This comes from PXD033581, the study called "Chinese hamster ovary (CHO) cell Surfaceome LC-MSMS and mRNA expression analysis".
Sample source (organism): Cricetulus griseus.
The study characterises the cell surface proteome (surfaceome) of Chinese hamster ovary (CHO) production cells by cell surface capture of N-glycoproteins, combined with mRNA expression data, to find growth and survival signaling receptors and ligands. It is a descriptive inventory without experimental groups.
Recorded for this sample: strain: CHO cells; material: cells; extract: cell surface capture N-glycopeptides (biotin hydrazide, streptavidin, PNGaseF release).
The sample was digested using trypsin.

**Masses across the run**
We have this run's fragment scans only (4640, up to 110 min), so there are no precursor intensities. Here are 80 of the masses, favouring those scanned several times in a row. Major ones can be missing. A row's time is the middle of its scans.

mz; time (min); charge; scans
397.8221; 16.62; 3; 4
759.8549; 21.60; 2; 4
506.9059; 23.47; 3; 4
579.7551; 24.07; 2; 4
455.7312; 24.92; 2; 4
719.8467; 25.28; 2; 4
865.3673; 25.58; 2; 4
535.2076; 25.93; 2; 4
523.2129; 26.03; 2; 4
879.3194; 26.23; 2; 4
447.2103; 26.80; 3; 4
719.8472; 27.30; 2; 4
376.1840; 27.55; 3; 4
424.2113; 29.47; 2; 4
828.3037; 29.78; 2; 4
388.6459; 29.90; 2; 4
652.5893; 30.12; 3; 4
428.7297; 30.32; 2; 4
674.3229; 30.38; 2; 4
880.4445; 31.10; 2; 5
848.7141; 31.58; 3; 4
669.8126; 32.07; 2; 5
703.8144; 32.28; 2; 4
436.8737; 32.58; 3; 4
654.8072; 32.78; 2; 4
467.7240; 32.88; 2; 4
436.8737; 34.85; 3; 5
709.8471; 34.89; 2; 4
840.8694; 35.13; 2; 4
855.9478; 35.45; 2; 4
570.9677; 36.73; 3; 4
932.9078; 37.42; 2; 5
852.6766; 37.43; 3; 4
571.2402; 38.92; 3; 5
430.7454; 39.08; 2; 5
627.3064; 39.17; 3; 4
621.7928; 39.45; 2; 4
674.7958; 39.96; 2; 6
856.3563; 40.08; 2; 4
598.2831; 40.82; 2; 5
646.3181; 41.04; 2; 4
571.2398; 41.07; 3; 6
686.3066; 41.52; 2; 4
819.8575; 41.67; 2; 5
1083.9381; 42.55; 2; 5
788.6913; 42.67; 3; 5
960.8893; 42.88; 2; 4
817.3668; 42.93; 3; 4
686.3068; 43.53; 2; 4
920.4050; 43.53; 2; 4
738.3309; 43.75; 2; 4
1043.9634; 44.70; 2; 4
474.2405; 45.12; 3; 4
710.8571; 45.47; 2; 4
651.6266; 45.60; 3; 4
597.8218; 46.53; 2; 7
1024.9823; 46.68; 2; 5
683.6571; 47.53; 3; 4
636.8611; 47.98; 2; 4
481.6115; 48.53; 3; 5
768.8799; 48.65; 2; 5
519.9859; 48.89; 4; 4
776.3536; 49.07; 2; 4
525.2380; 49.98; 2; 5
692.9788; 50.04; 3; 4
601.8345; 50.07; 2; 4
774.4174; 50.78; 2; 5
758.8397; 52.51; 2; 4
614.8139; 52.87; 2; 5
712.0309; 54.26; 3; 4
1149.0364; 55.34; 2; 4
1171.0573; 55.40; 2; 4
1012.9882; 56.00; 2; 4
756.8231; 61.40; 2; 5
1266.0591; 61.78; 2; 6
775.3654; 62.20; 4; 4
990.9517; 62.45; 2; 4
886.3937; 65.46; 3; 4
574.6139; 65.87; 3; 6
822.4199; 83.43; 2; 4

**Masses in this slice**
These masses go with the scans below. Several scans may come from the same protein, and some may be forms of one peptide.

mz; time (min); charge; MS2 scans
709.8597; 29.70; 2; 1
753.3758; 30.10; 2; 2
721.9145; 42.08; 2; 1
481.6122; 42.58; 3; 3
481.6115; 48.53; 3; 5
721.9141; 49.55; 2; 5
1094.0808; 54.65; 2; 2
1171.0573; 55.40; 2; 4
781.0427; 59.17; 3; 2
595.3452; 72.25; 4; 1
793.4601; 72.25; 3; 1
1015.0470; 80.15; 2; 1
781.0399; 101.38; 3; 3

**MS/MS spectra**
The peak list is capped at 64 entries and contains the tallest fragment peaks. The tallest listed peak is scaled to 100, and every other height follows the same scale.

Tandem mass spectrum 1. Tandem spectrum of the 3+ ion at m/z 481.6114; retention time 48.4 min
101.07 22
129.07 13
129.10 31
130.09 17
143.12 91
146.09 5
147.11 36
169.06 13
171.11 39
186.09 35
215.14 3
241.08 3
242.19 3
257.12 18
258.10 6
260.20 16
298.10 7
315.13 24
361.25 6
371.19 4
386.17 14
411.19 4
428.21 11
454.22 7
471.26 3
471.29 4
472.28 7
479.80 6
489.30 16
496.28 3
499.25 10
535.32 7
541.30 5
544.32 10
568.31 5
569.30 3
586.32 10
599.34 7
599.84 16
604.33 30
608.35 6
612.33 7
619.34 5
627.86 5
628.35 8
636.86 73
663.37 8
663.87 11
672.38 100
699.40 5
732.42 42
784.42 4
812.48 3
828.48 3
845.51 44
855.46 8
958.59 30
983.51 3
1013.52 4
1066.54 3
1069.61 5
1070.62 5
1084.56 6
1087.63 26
Plausible peptides:
1) VAGQELLKN[Deamidated]QTLK - secure, 99%
Assignments:
m/z 672.38: y12++
m/z 143.12: a2
m/z 636.86: y11++
m/z 845.51: y7
m/z 732.42: y6
m/z 171.11: b2
m/z 147.11: y1
m/z 186.09: internal-GQ
m/z 129.10: y1-H2O
m/z 958.59: y8
m/z 604.33: y5
m/z 1087.63: y9
m/z 315.13: internal-GQE
m/z 101.07: imm(Q)
m/z 257.12: internal-AGQ
m/z 130.09: y1-NH3
m/z 260.20: y2
m/z 489.30: y4
m/z 599.84: y10-NH3++
m/z 386.17: internal-AGQE
m/z 129.07: internal-AG
m/z 428.21: internal-GQEL
m/z 663.87: y12-NH3++
m/z 544.32: y9++
m/z 586.32: y5-H2O
m/z 663.37: y12-H2O++
m/z 628.35: y11-NH3++
m/z 599.34: y10-H2O++
m/z 535.32: y9-H2O++
m/z 472.28: y4-NH3
m/z 361.25: y3
m/z 479.80: y8++
m/z 608.35: y10++
m/z 627.86: y11-H2O++
m/z 471.29: y4-H2O
m/z 371.19: internal-QEL
m/z 215.14: internal-TL
m/z 828.48: y7-NH3
m/z 242.19: y2-H2O

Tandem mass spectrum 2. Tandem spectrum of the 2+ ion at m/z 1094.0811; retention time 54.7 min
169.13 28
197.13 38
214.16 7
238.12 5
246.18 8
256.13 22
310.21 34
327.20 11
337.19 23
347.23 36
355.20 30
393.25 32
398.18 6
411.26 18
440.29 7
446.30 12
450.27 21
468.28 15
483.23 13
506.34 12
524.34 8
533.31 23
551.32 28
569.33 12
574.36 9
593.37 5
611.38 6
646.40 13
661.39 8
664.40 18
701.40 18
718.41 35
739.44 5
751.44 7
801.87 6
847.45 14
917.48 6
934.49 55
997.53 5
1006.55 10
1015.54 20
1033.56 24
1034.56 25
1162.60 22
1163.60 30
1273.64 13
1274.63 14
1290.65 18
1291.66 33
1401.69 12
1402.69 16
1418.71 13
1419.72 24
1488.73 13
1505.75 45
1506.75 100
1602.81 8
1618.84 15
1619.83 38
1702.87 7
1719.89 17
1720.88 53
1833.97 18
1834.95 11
Plausible peptides:
1) SAPVLTLSQQEVSEGSQVTVK - secure, 99%
Assignments:
m/z 934.49: y9
m/z 1505.75: y14
m/z 197.13: internal-PV
m/z 347.23: y3
m/z 718.41: y7
m/z 310.21: internal-PVL
m/z 355.20: b4
m/z 1163.60: y11 isotope
m/z 169.13: internal-PV-CO
m/z 551.32: b6-H2O
m/z 1034.56: y10 isotope
m/z 1033.56: y10
m/z 337.19: b4-H2O
m/z 256.13: b3
m/z 1162.60: y11
m/z 450.27: b5-H2O
m/z 1015.54: y10-H2O
m/z 664.40: b7-H2O
m/z 1290.65: y12
m/z 411.26: internal-PVLT
m/z 1719.89: y16
m/z 1402.69: y13-NH3 isotope
m/z 468.28: b5
m/z 1618.84: y15
m/z 847.45: y8
m/z 1274.63: y12-NH3 isotope
m/z 1488.73: y14-NH3
m/z 1418.71: y13
m/z 1273.64: y12-NH3
m/z 446.30: y4
m/z 569.33: b6
m/z 1401.69: y13-NH3
m/z 327.20: a4
m/z 574.36: y5
m/z 524.34: internal-PVLTL
m/z 661.39: y6
m/z 246.18: y2
m/z 440.29: a5
m/z 751.44: b8-H2O
m/z 238.12: b3-H2O

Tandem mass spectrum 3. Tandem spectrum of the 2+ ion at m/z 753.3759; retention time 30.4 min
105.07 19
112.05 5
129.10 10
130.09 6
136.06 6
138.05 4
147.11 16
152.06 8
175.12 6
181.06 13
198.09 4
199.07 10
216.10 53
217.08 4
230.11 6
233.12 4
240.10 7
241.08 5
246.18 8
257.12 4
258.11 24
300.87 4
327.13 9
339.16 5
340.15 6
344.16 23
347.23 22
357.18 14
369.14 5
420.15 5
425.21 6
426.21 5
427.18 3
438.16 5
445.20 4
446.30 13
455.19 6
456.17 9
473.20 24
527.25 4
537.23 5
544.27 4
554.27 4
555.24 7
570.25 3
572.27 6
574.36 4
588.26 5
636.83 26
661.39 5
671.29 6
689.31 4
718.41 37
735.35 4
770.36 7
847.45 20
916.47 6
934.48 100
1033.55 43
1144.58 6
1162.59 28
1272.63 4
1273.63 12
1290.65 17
Relative to scan 2, the neutral mass is about 681.41 Da lighter. Recurring here: that scan's y5, y6, y7, y8, y9, y10, y11 and y12.
Plausible peptides:
1) SQQEVSEGSQVTVK - secure, 99%
Assignments:
m/z 934.48: y9
m/z 216.10: b2
m/z 1033.55: y10
m/z 718.41: y7
m/z 1162.59: y11
m/z 636.83: y12-H2O++
m/z 258.11: internal-QE
m/z 473.20: b4
m/z 344.16: b3
m/z 347.23: y3
m/z 847.45: y8
m/z 1290.65: y12
m/z 147.11: y1
m/z 357.18: internal-QEV
m/z 446.30: y4
m/z 1273.63: y12-NH3
m/z 199.07: b2-NH3
m/z 129.10: y1-H2O
m/z 327.13: b3-NH3
m/z 456.17: b4-NH3
m/z 246.18: y2
m/z 240.10: internal-QE-H2O
m/z 555.24: b5-NH3
m/z 916.47: y9-H2O
m/z 130.09: y1-NH3
m/z 455.19: b4-H2O
m/z 230.11: internal-QE-CO
m/z 572.27: b5
m/z 1144.58: y11-H2O
m/z 661.39: y6
m/z 339.16: internal-QEV-H2O
m/z 574.36: y5
m/z 198.09: b2-H2O
m/z 544.27: a5
m/z 445.20: a4
m/z 257.12: internal-QQ
m/z 217.08: internal-SE
m/z 1272.63: y12-H2O

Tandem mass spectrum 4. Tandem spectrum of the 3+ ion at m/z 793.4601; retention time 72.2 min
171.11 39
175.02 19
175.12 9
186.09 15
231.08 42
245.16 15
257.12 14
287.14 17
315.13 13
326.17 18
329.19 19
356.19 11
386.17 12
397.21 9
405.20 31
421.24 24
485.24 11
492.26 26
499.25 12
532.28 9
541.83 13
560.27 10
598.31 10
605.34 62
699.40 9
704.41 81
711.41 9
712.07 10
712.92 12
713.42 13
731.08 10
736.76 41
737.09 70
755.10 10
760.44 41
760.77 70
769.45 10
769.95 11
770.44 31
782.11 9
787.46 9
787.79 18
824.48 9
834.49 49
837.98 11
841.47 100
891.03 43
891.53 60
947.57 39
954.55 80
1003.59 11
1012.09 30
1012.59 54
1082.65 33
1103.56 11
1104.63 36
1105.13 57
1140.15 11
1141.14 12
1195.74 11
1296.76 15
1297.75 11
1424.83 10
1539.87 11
Compared with scan 1, the neutral mass is about 935.55 Da heavier. Shared peaks include scan 1's b2. Moved by the same mass, divided by the ion's charge: scan 1's y1 to 1082.65 (y9 here), y2 to 1195.74 (y10 here), y5 to 1539.87 (y13 here), y8++ to 947.57 (y16++ here), y9++ to 1012.09 (y17++ here).
Plausible peptides:
1) VAGQELLKN[Deamidated]QTLKLHVLYGPR - probable, 95%
Assignments:
m/z 841.47: y7
m/z 704.41: y6
m/z 954.55: y8
m/z 760.77: y20+++ isotope
m/z 737.09: y19+++ isotope
m/z 605.34: y5
m/z 891.53: y15++ isotope
m/z 1105.13: y19++ isotope
m/z 1012.59: y17++ isotope
m/z 834.49: y14++
m/z 891.03: y15++
m/z 760.44: y20+++
m/z 736.76: y19+++
m/z 947.57: y16++
m/z 171.11: b2
m/z 1104.63: y19++
m/z 1082.65: y9
m/z 770.44: y13++
m/z 1012.09: y17++
m/z 492.26: y4
m/z 421.24: y7++
m/z 329.19: y3
m/z 787.79: parent-NH3+++
m/z 186.09: internal-GQ
m/z 257.12: internal-AGQ
m/z 713.42: b13++ isotope
m/z 315.13: internal-GQE
m/z 541.83: y9++
m/z 712.92: b13++
m/z 386.17: internal-AGQE
m/z 356.19: b4
m/z 1539.87: y13
m/z 837.98: b15++
m/z 1195.74: y10
m/z 1140.15: y20++
m/z 485.24: b5
m/z 769.95: b14++ isotope
m/z 1424.83: b13
m/z 598.31: b6
m/z 769.45: b14++
m/z 711.41: b7
m/z 175.12: y1
m/z 787.46: parent-H2O+++

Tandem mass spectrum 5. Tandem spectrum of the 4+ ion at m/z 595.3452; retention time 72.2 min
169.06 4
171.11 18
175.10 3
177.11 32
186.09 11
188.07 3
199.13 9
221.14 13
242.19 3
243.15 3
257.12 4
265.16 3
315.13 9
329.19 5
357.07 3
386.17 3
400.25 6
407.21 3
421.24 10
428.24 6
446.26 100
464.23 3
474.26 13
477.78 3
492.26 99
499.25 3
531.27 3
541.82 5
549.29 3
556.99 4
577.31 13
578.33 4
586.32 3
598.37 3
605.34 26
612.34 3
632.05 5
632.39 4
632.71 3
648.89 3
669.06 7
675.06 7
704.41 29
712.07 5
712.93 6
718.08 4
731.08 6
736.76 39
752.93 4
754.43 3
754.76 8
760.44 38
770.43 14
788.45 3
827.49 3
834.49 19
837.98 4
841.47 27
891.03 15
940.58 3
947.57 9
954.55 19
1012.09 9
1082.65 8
The same neutral mass as scan 4, at another charge and at about the same time. Recurring here: scan 4's y9++, y13++, y14++, y15++, y16++, y17++, y19+++ and y20+++.
Plausible peptides:
1) VAGQELLKN[Deamidated]QTLKLHVLYGPR - secure, 98%
Assignments:
m/z 492.26: y4
m/z 736.76: y19+++
m/z 760.44: y20+++
m/z 704.41: y6
m/z 841.47: y7
m/z 605.34: y5
m/z 954.55: y8
m/z 834.49: y14++
m/z 171.11: b2
m/z 891.03: y15++
m/z 770.43: y13++
m/z 186.09: internal-GQ
m/z 421.24: y7++
m/z 947.57: y16++
m/z 315.13: internal-GQE
m/z 1012.09: y17++
m/z 1082.65: y9
m/z 675.06: y17+++
m/z 712.93: y12++
m/z 541.82: y9++
m/z 329.19: y3
m/z 632.05: y16+++
m/z 257.12: internal-AGQ
m/z 837.98: b15++
m/z 477.78: y8++
m/z 386.17: internal-AGQE
m/z 598.37: y10++
m/z 242.19: internal-LK
m/z 648.89: y11++

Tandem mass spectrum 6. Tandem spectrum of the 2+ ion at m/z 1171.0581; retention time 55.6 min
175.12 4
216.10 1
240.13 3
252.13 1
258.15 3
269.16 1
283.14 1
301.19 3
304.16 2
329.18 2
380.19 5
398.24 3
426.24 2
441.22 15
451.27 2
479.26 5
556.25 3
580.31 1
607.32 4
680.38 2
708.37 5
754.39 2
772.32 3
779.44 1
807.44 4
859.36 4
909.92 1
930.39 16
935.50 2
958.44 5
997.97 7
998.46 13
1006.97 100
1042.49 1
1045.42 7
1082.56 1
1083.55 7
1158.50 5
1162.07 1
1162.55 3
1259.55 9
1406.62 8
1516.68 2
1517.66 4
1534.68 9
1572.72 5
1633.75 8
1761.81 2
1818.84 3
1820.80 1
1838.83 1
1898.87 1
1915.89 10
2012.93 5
Plausible peptides:
1) LSGAPPGQVQFTLN[Deamidated]ASSEDHER - secure, 99%
Assignments:
m/z 1006.97: y18++
m/z 930.39: y8
m/z 441.22: y3
m/z 998.46: y18-NH3++
m/z 1915.89: y17
m/z 1259.55: y11
m/z 1534.68: y13
m/z 1406.62: y12
m/z 1633.75: y14
m/z 997.97: y18-H2O++
m/z 1045.42: y9
m/z 479.26: internal-PPGQV
m/z 958.44: y17++
m/z 380.19: internal-PPGQ
m/z 1158.50: y10
m/z 2012.93: y18
m/z 708.37: b8
m/z 859.36: y7
m/z 807.44: b9
m/z 607.32: internal-PPGQVQ
m/z 1517.66: y13-NH3
m/z 175.12: y1
m/z 240.13: b3-H2O
m/z 556.25: y4
m/z 301.19: a4
m/z 258.15: b3
m/z 772.32: y6
m/z 1162.55: parent-NH3++
m/z 1818.84: y16
m/z 398.24: a5
m/z 329.18: b4
m/z 426.24: b5
m/z 1516.68: y13-H2O
m/z 680.38: a8
m/z 304.16: y2
m/z 935.50: b10
m/z 1761.81: y15
m/z 779.44: a9
m/z 909.92: y16++
m/z 1042.49: y19++
m/z 1082.56: b11
m/z 252.13: internal-PPG
m/z 580.31: b7
m/z 283.14: internal-PGQ
m/z 216.10: internal-SGA

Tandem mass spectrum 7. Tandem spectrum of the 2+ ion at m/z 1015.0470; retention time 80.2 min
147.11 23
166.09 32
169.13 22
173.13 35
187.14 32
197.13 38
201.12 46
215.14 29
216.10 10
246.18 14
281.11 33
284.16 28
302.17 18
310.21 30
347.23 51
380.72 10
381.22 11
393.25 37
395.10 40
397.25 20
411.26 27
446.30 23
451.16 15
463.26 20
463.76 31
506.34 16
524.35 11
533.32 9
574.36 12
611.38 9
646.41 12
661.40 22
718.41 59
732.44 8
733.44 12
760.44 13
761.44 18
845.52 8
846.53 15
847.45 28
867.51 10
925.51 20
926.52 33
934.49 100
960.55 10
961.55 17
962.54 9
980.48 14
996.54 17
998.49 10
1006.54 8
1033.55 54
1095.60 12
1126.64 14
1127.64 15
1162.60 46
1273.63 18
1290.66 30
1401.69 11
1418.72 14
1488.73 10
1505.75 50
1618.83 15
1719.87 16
Compared with scan 2, the neutral mass is about 158.07 Da lighter. Shared peaks include scan 2's y9, y10, y11, y12, y13, y14, y15 and y16. Moved by the same mass: scan 2's b4 to 197.13 (b2 here), b5 to 310.21 (b3 here), b6 to 411.26 (b4 here).
Plausible peptides:
1) PVLTLSQQEVSEGSQVTVK - secure, 99%
Assignments:
m/z 934.49: y9
m/z 718.41: y7
m/z 1033.55: y10
m/z 347.23: y3
m/z 1505.75: y14
m/z 1162.60: y11
m/z 201.12: internal-LS
m/z 197.13: b2
m/z 393.25: b4-H2O
m/z 173.13: internal-LS-CO
m/z 187.14: internal-LT-CO
m/z 310.21: b3
m/z 1290.66: y12
m/z 215.14: internal-LT
m/z 284.16: internal-TLS-H2O
m/z 847.45: y8
m/z 411.26: b4
m/z 446.30: y4
m/z 147.11: y1
m/z 169.13: a2
m/z 661.40: y6
m/z 302.17: internal-TLS
m/z 1273.63: y12-NH3
m/z 996.54: b9
m/z 1719.87: y16
m/z 506.34: b5-H2O
m/z 1618.83: y15
m/z 246.18: y2
m/z 1418.72: y13
m/z 1095.60: b10
m/z 574.36: y5
m/z 524.35: b5
m/z 1401.69: y13-NH3
m/z 216.10: internal-SQ
m/z 1488.73: y14-NH3
m/z 611.38: b6
m/z 1006.54: parent-NH3++

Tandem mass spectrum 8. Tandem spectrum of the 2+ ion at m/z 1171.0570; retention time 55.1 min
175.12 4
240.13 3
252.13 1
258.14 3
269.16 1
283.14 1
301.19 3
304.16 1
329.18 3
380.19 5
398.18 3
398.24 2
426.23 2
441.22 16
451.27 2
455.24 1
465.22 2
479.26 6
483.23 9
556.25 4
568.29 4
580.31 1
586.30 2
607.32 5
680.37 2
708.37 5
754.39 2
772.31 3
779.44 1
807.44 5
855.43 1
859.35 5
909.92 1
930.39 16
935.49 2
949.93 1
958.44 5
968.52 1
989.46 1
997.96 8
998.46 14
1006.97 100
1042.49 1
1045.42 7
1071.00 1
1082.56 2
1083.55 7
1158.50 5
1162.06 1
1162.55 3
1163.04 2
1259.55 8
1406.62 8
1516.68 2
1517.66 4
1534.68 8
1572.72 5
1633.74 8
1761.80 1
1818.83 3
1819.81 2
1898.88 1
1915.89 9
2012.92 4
The same precursor as scan 6. Shared peaks include that scan's y15, y16, y16++, y17, y17++, y18, y18++ and y19++.
Plausible peptides:
1) LSGAPPGQVQFTLN[Deamidated]ASSEDHER - secure, 99%
Assignments:
m/z 1006.97: y18++
m/z 441.22: y3
m/z 930.39: y8
m/z 998.46: y18-NH3++
m/z 1915.89: y17
m/z 1534.68: y13
m/z 1406.62: y12
m/z 1633.74: y14
m/z 1259.55: y11
m/z 997.96: y18-H2O++
m/z 1045.42: y9
m/z 479.26: internal-PPGQV
m/z 380.19: internal-PPGQ
m/z 958.44: y17++
m/z 708.37: b8
m/z 807.44: b9
m/z 1158.50: y10
m/z 607.32: internal-PPGQVQ
m/z 859.35: y7
m/z 1517.66: y13-NH3
m/z 2012.92: y18
m/z 175.12: y1
m/z 556.25: y4
m/z 301.19: a4
m/z 240.13: b3-H2O
m/z 1818.83: y16
m/z 1162.55: parent-NH3++
m/z 258.14: b3
m/z 329.18: b4
m/z 398.24: a5
m/z 426.23: b5
m/z 935.49: b10
m/z 1082.56: b11
m/z 1516.68: y13-H2O
m/z 680.37: a8
m/z 304.16: y2
m/z 909.92: y16++
m/z 1761.80: y15
m/z 1162.06: parent-H2O++
m/z 580.31: b7
m/z 949.93: y17-NH3++
m/z 252.13: internal-PPG
m/z 1042.49: y19++
m/z 779.44: a9
m/z 283.14: internal-PGQ
m/z 1071.00: y20++

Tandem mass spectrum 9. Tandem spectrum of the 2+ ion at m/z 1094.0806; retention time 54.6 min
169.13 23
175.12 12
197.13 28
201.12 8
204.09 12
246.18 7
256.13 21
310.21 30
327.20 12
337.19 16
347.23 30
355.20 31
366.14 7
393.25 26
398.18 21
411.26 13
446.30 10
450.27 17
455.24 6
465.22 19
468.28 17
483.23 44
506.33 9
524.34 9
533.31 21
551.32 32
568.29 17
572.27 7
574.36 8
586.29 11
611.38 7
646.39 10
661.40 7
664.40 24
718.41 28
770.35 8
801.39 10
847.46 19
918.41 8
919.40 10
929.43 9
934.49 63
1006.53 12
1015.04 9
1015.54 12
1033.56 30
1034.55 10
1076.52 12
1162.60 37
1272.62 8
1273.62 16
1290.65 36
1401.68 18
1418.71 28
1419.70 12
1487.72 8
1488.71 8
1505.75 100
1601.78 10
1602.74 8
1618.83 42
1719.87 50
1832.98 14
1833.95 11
Same precursor as scan 2 and at about the same time. Shared peaks include scan 2's y9, y10, y11, y12, y13, y14, y15 and y16.
Plausible peptides:
1) SAPVLTLSQQEVSEGSQVTVK - secure, 99%
Assignments:
m/z 1505.75: y14
m/z 934.49: y9
m/z 1719.87: y16
m/z 1618.83: y15
m/z 1162.60: y11
m/z 1290.65: y12
m/z 551.32: b6-H2O
m/z 355.20: b4
m/z 1033.56: y10
m/z 347.23: y3
m/z 310.21: internal-PVL
m/z 718.41: y7
m/z 197.13: internal-PV
m/z 1418.71: y13
m/z 664.40: b7-H2O
m/z 169.13: internal-PV-CO
m/z 256.13: b3
m/z 847.46: y8
m/z 1401.68: y13-NH3
m/z 450.27: b5-H2O
m/z 468.28: b5
m/z 1273.62: y12-NH3
m/z 337.19: b4-H2O
m/z 1832.98: y17
m/z 411.26: internal-PVLT
m/z 1015.54: y10-H2O
m/z 327.20: a4
m/z 1006.53: y19-NH3++
m/z 446.30: y4
m/z 1015.04: y19++
m/z 524.34: internal-PVLTL
m/z 1488.71: y14-NH3
m/z 574.36: y5
m/z 201.12: internal-LS
m/z 1487.72: y14-H2O
m/z 246.18: y2
m/z 611.38: internal-PVLTLS

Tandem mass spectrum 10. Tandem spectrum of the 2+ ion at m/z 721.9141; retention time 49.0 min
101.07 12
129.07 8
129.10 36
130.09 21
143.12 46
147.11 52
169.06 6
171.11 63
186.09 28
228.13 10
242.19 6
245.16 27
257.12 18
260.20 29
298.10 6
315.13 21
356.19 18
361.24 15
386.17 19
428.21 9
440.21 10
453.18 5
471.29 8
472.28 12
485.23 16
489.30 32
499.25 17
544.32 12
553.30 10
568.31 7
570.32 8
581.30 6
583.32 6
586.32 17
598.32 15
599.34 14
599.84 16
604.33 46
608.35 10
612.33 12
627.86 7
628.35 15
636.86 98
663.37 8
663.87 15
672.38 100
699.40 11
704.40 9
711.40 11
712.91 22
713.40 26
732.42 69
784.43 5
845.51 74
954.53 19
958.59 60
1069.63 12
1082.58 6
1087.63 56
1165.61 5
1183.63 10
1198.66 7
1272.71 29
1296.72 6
Same neutral mass as scan 1, in a different charge state. The peaks in common include that scan's y6, y7, y8, y9, y9++, y10++, y11++ and y12++.
Plausible peptides:
1) VAGQELLKN[Deamidated]QTLK - secure, 99%
Assignments:
m/z 672.38: y12++
m/z 636.86: y11++
m/z 845.51: y7
m/z 732.42: y6
m/z 171.11: b2
m/z 958.59: y8
m/z 1087.63: y9
m/z 147.11: y1
m/z 143.12: a2
m/z 604.33: y5
m/z 129.10: y1-H2O
m/z 489.30: y4
m/z 1272.71: y11
m/z 260.20: y2
m/z 186.09: internal-GQ
m/z 713.40: parent-NH3++
m/z 712.91: parent-H2O++
m/z 130.09: y1-NH3
m/z 315.13: internal-GQE
m/z 954.53: b9
m/z 386.17: internal-AGQE
m/z 257.12: internal-AGQ
m/z 356.19: b4
m/z 586.32: y5-H2O
m/z 599.84: y10-NH3++
m/z 485.23: b5
m/z 663.87: y12-NH3++
m/z 628.35: y11-NH3++
m/z 361.24: y3
m/z 598.32: b6
m/z 599.34: y10-H2O++
m/z 472.28: y4-NH3
m/z 1069.63: y9-H2O
m/z 544.32: y9++
m/z 101.07: imm(Q)
m/z 711.40: b7
m/z 608.35: y10++
m/z 1183.63: b11
m/z 228.13: b3
m/z 428.21: internal-GQEL
m/z 471.29: y4-H2O
m/z 663.37: y12-H2O++
m/z 129.07: internal-AG
m/z 570.32: a6
m/z 627.86: y11-H2O++
m/z 1198.66: y10-NH3
m/z 242.19: y2-H2O
m/z 583.32: b11-H2O++
m/z 581.30: b6-NH3
m/z 1082.58: b10
m/z 1296.72: b12
m/z 1165.61: b11-H2O

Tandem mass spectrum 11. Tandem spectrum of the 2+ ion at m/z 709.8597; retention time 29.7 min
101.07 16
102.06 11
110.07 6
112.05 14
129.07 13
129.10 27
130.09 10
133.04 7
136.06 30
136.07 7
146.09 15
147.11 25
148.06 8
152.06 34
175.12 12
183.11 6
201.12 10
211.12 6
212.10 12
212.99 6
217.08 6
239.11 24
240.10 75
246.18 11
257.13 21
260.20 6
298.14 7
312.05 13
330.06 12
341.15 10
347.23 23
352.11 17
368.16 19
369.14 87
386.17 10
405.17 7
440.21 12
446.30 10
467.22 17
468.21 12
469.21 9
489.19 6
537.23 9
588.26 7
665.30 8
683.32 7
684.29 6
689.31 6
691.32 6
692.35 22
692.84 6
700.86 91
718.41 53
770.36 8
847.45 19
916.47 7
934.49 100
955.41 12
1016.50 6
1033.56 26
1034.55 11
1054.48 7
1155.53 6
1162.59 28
Against scan 3, this peptide measures about 87.03 Da lighter. The peaks in common include scan 3's y2, y3, y4, y7, y8, y9, y10 and y11. Shifted by that mass: that scan's b3 to 257.13 (b2 here), b4 to 386.17 (b3 here).
Plausible peptides:
1) QQEVSEGSQVTVK - secure, 99%
Assignments:
m/z 934.49: y9
m/z 700.86: parent-H2O++
m/z 369.14: b3-NH3
m/z 240.10: b2-NH3
m/z 718.41: y7
m/z 1162.59: y11
m/z 129.10: y1-H2O
m/z 1033.56: y10
m/z 147.11: y1
m/z 239.11: b2-H2O
m/z 347.23: y3
m/z 257.13: b2
m/z 847.45: y8
m/z 368.16: b3-H2O
m/z 467.22: b4-H2O
m/z 101.07: a1
m/z 468.21: b4-NH3
m/z 955.41: b9-H2O
m/z 246.18: y2
m/z 102.06: imm(E)
m/z 201.12: internal-VT
m/z 446.30: y4
m/z 386.17: b3
m/z 130.09: y1-NH3
m/z 1054.48: b10-H2O
m/z 916.47: y9-H2O
m/z 217.08: internal-SE
m/z 183.11: internal-VT-H2O
m/z 1155.53: b11-H2O

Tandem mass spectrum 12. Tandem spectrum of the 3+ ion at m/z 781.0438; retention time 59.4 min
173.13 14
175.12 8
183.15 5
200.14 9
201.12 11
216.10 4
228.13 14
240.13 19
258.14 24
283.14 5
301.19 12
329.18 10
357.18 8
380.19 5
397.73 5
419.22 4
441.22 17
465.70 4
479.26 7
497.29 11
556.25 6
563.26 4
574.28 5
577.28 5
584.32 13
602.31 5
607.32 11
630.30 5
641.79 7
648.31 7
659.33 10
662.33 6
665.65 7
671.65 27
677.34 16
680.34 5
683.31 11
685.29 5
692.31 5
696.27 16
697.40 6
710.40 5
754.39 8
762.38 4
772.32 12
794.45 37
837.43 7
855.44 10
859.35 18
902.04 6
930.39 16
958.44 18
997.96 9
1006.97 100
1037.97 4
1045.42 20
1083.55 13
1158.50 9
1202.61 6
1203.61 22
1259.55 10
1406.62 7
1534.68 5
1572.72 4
The same neutral mass as scan 6, in a different charge state, but 4 min later. Shared peaks include scan 6's y8, y9, y10, y11, y12, y13, y17++ and y18++.
Plausible peptides:
1) LSGAPPGQVQFTLN[Deamidated]ASSEDHER - secure, 99%
Assignments:
m/z 1006.97: y18++
m/z 258.14: b3
m/z 1045.42: y9
m/z 240.13: b3-H2O
m/z 958.44: y17++
m/z 859.35: y7
m/z 441.22: y3
m/z 930.39: y8
m/z 228.13: internal-QV
m/z 173.13: a2
m/z 301.19: a4
m/z 772.32: y6
m/z 201.12: b2
m/z 607.32: internal-PPGQVQ
m/z 329.18: b4
m/z 1259.55: y11
m/z 1158.50: y10
m/z 200.14: internal-QV-CO
m/z 997.96: y18-H2O++
m/z 175.12: y1
m/z 479.26: internal-PPGQV
m/z 1406.62: y12
m/z 556.25: y4
m/z 1534.68: y13
m/z 685.29: y5
m/z 380.19: internal-PPGQ
m/z 283.14: internal-PGQ
m/z 465.70: y8++
m/z 216.10: internal-SGA

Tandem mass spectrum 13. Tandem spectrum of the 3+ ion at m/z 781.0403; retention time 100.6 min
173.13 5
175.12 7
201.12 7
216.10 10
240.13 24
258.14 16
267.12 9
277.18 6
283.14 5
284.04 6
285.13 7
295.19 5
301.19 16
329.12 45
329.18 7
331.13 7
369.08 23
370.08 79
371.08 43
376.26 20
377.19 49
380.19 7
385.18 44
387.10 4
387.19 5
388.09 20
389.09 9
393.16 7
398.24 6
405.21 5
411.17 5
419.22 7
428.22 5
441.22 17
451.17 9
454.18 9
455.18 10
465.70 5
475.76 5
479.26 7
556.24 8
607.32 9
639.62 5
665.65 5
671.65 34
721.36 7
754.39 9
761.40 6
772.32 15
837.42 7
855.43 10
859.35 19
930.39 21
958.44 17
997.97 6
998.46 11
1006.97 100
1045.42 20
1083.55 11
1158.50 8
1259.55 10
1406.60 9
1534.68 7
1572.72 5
The same neutral mass as scan 8, at another charge, but 45 min later. Shared peaks include scan 8's y8, y9, y10, y11, y12, y13, y17++ and y18++.
Plausible peptides:
1) LSGAPPGQVQFTLN[Deamidated]ASSEDHER - secure, 99%
Assignments:
m/z 1006.97: y18++
m/z 240.13: b3-H2O
m/z 930.39: y8
m/z 1045.42: y9
m/z 859.35: y7
m/z 441.22: y3
m/z 958.44: y17++
m/z 258.14: b3
m/z 301.19: a4
m/z 772.32: y6
m/z 998.46: y18-NH3++
m/z 1259.55: y11
m/z 216.10: internal-SGA
m/z 607.32: internal-PPGQVQ
m/z 1406.60: y12
m/z 556.24: y4
m/z 1158.50: y10
m/z 175.12: y1
m/z 329.18: b4
m/z 201.12: b2
m/z 380.19: internal-PPGQ
m/z 1534.68: y13
m/z 479.26: internal-PPGQV
m/z 997.97: y18-H2O++
m/z 283.14: internal-PGQ
m/z 173.13: a2
m/z 465.70: y8++

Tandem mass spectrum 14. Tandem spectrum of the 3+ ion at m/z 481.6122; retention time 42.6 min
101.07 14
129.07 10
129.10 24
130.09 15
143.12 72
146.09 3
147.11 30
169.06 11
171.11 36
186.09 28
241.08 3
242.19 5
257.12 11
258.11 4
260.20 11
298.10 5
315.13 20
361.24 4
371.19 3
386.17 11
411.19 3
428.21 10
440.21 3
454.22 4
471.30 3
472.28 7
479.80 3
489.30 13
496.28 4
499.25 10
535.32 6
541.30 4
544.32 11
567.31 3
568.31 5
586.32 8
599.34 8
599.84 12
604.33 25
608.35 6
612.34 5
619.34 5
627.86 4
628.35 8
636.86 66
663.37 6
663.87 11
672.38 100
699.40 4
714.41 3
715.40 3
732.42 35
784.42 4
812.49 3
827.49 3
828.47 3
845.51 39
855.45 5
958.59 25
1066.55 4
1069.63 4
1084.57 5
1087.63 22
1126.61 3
Same neutral mass as scan 10, at another charge, but 6 min earlier. The peaks in common include that scan's y6, y7, y8, y9, y9++, y10++, y11++ and y12++.
Plausible peptides:
1) VAGQELLKN[Deamidated]QTLK - secure, 99%
Assignments:
m/z 672.38: y12++
m/z 143.12: a2
m/z 636.86: y11++
m/z 845.51: y7
m/z 171.11: b2
m/z 732.42: y6
m/z 147.11: y1
m/z 186.09: internal-GQ
m/z 604.33: y5
m/z 958.59: y8
m/z 129.10: y1-H2O
m/z 1087.63: y9
m/z 315.13: internal-GQE
m/z 130.09: y1-NH3
m/z 101.07: imm(Q)
m/z 489.30: y4
m/z 599.84: y10-NH3++
m/z 544.32: y9++
m/z 260.20: y2
m/z 386.17: internal-AGQE
m/z 257.12: internal-AGQ
m/z 663.87: y12-NH3++
m/z 428.21: internal-GQEL
m/z 129.07: internal-AG
m/z 586.32: y5-H2O
m/z 599.34: y10-H2O++
m/z 628.35: y11-NH3++
m/z 472.28: y4-NH3
m/z 535.32: y9-H2O++
m/z 608.35: y10++
m/z 663.37: y12-H2O++
m/z 242.19: y2-H2O
m/z 361.24: y3
m/z 258.11: internal-QE
m/z 1069.63: y9-H2O
m/z 627.86: y11-H2O++
m/z 479.80: y8++
m/z 471.30: y4-H2O
m/z 827.49: y7-H2O
m/z 371.19: internal-QEL
m/z 714.41: y6-H2O
m/z 715.40: y6-NH3

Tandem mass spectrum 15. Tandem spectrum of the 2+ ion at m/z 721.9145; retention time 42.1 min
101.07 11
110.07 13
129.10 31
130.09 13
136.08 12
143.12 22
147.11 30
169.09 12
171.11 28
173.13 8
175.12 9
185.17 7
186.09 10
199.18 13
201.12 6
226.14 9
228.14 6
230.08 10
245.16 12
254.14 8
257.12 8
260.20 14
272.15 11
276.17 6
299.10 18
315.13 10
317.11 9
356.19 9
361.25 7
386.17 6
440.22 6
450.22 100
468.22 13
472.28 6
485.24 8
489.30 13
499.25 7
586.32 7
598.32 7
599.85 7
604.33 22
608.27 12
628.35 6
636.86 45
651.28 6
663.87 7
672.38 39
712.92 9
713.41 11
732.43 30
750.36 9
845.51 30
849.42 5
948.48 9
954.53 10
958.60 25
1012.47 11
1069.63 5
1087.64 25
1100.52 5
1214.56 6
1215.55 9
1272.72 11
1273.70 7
The same neutral mass as scan 14, at another charge. Recurring here: that scan's y4, y5, y6, y7, y8, y9, y11++ and y12++.
Plausible peptides:
1) VAGQELLKN[Deamidated]QTLK - secure, 99%
Assignments:
m/z 636.86: y11++
m/z 672.38: y12++
m/z 129.10: y1-H2O
m/z 732.43: y6
m/z 845.51: y7
m/z 147.11: y1
m/z 171.11: b2
m/z 958.60: y8
m/z 1087.64: y9
m/z 143.12: a2
m/z 604.33: y5
m/z 260.20: y2
m/z 489.30: y4
m/z 130.09: y1-NH3
m/z 1272.72: y11
m/z 101.07: imm(Q)
m/z 315.13: internal-GQE
m/z 186.09: internal-GQ
m/z 954.53: b9
m/z 356.19: b4
m/z 257.12: internal-AGQ
m/z 485.24: b5
m/z 586.32: y5-H2O
m/z 598.32: b6
m/z 663.87: y12-NH3++
m/z 361.25: y3
m/z 386.17: internal-AGQE
m/z 628.35: y11-NH3++
m/z 472.28: y4-NH3
m/z 228.14: b3
m/z 1069.63: y9-H2O

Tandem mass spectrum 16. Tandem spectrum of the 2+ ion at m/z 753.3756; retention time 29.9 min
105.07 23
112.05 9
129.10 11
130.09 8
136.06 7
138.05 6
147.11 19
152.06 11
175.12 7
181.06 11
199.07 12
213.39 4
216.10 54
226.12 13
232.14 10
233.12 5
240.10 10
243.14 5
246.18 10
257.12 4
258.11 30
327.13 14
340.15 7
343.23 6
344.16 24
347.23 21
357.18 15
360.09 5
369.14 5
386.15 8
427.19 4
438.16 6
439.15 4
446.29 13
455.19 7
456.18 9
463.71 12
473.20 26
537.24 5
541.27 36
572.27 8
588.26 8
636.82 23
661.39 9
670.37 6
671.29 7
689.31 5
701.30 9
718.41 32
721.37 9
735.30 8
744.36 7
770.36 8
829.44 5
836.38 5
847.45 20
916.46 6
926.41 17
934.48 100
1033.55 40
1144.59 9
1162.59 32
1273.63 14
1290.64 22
The same precursor as scan 3. Shared peaks include that scan's y4, y6, y7, y8, y9, y10, y11 and y12.
Plausible peptides:
1) SQQEVSEGSQVTVK - secure, 99%
Assignments:
m/z 934.48: y9
m/z 216.10: b2
m/z 1033.55: y10
m/z 1162.59: y11
m/z 718.41: y7
m/z 258.11: internal-QE
m/z 473.20: b4
m/z 344.16: b3
m/z 636.82: y12-H2O++
m/z 1290.64: y12
m/z 347.23: y3
m/z 847.45: y8
m/z 147.11: y1
m/z 357.18: internal-QEV
m/z 1273.63: y12-NH3
m/z 327.13: b3-NH3
m/z 446.29: y4
m/z 199.07: b2-NH3
m/z 129.10: y1-H2O
m/z 240.10: internal-QE-H2O
m/z 246.18: y2
m/z 661.39: y6
m/z 456.18: b4-NH3
m/z 1144.59: y11-H2O
m/z 130.09: y1-NH3
m/z 572.27: b5
m/z 744.36: parent-H2O++
m/z 455.19: b4-H2O
m/z 829.44: y8-H2O
m/z 257.12: internal-QQ

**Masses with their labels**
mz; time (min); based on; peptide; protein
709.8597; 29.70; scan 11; QQEVSEGSQVTVK; ICAM1
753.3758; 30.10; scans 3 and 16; SQQEVSEGSQVTVK; ICAM1
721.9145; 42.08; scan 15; VAGQELLKN[Deamidated]QTLK; ICAM1
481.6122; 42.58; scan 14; VAGQELLKN[Deamidated]QTLK; ICAM1
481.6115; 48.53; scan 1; VAGQELLKN[Deamidated]QTLK; ICAM1
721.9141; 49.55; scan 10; VAGQELLKN[Deamidated]QTLK; ICAM1
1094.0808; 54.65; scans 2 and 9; SAPVLTLSQQEVSEGSQVTVK; ICAM1
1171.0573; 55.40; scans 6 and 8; LSGAPPGQVQFTLN[Deamidated]ASSEDHER; ICAM1
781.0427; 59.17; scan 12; LSGAPPGQVQFTLN[Deamidated]ASSEDHER; ICAM1
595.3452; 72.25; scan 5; VAGQELLKN[Deamidated]QTLKLHVLYGPR; ICAM1
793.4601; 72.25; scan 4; VAGQELLKN[Deamidated]QTLKLHVLYGPR; ICAM1
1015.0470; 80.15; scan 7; PVLTLSQQEVSEGSQVTVK; ICAM1
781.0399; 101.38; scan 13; LSGAPPGQVQFTLN[Deamidated]ASSEDHER; ICAM1

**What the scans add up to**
- Scans 1, 2, 3, 4, 5, 6, 7, 8, 9, 10, 11, 12, 13, 14, 15 and 16: 7 peptides of Intercellular adhesion molecule 1 (ICAM1, Q9ERF7). These scans cover residues 311-331, 342-363 and 373-393 of its 527 residues.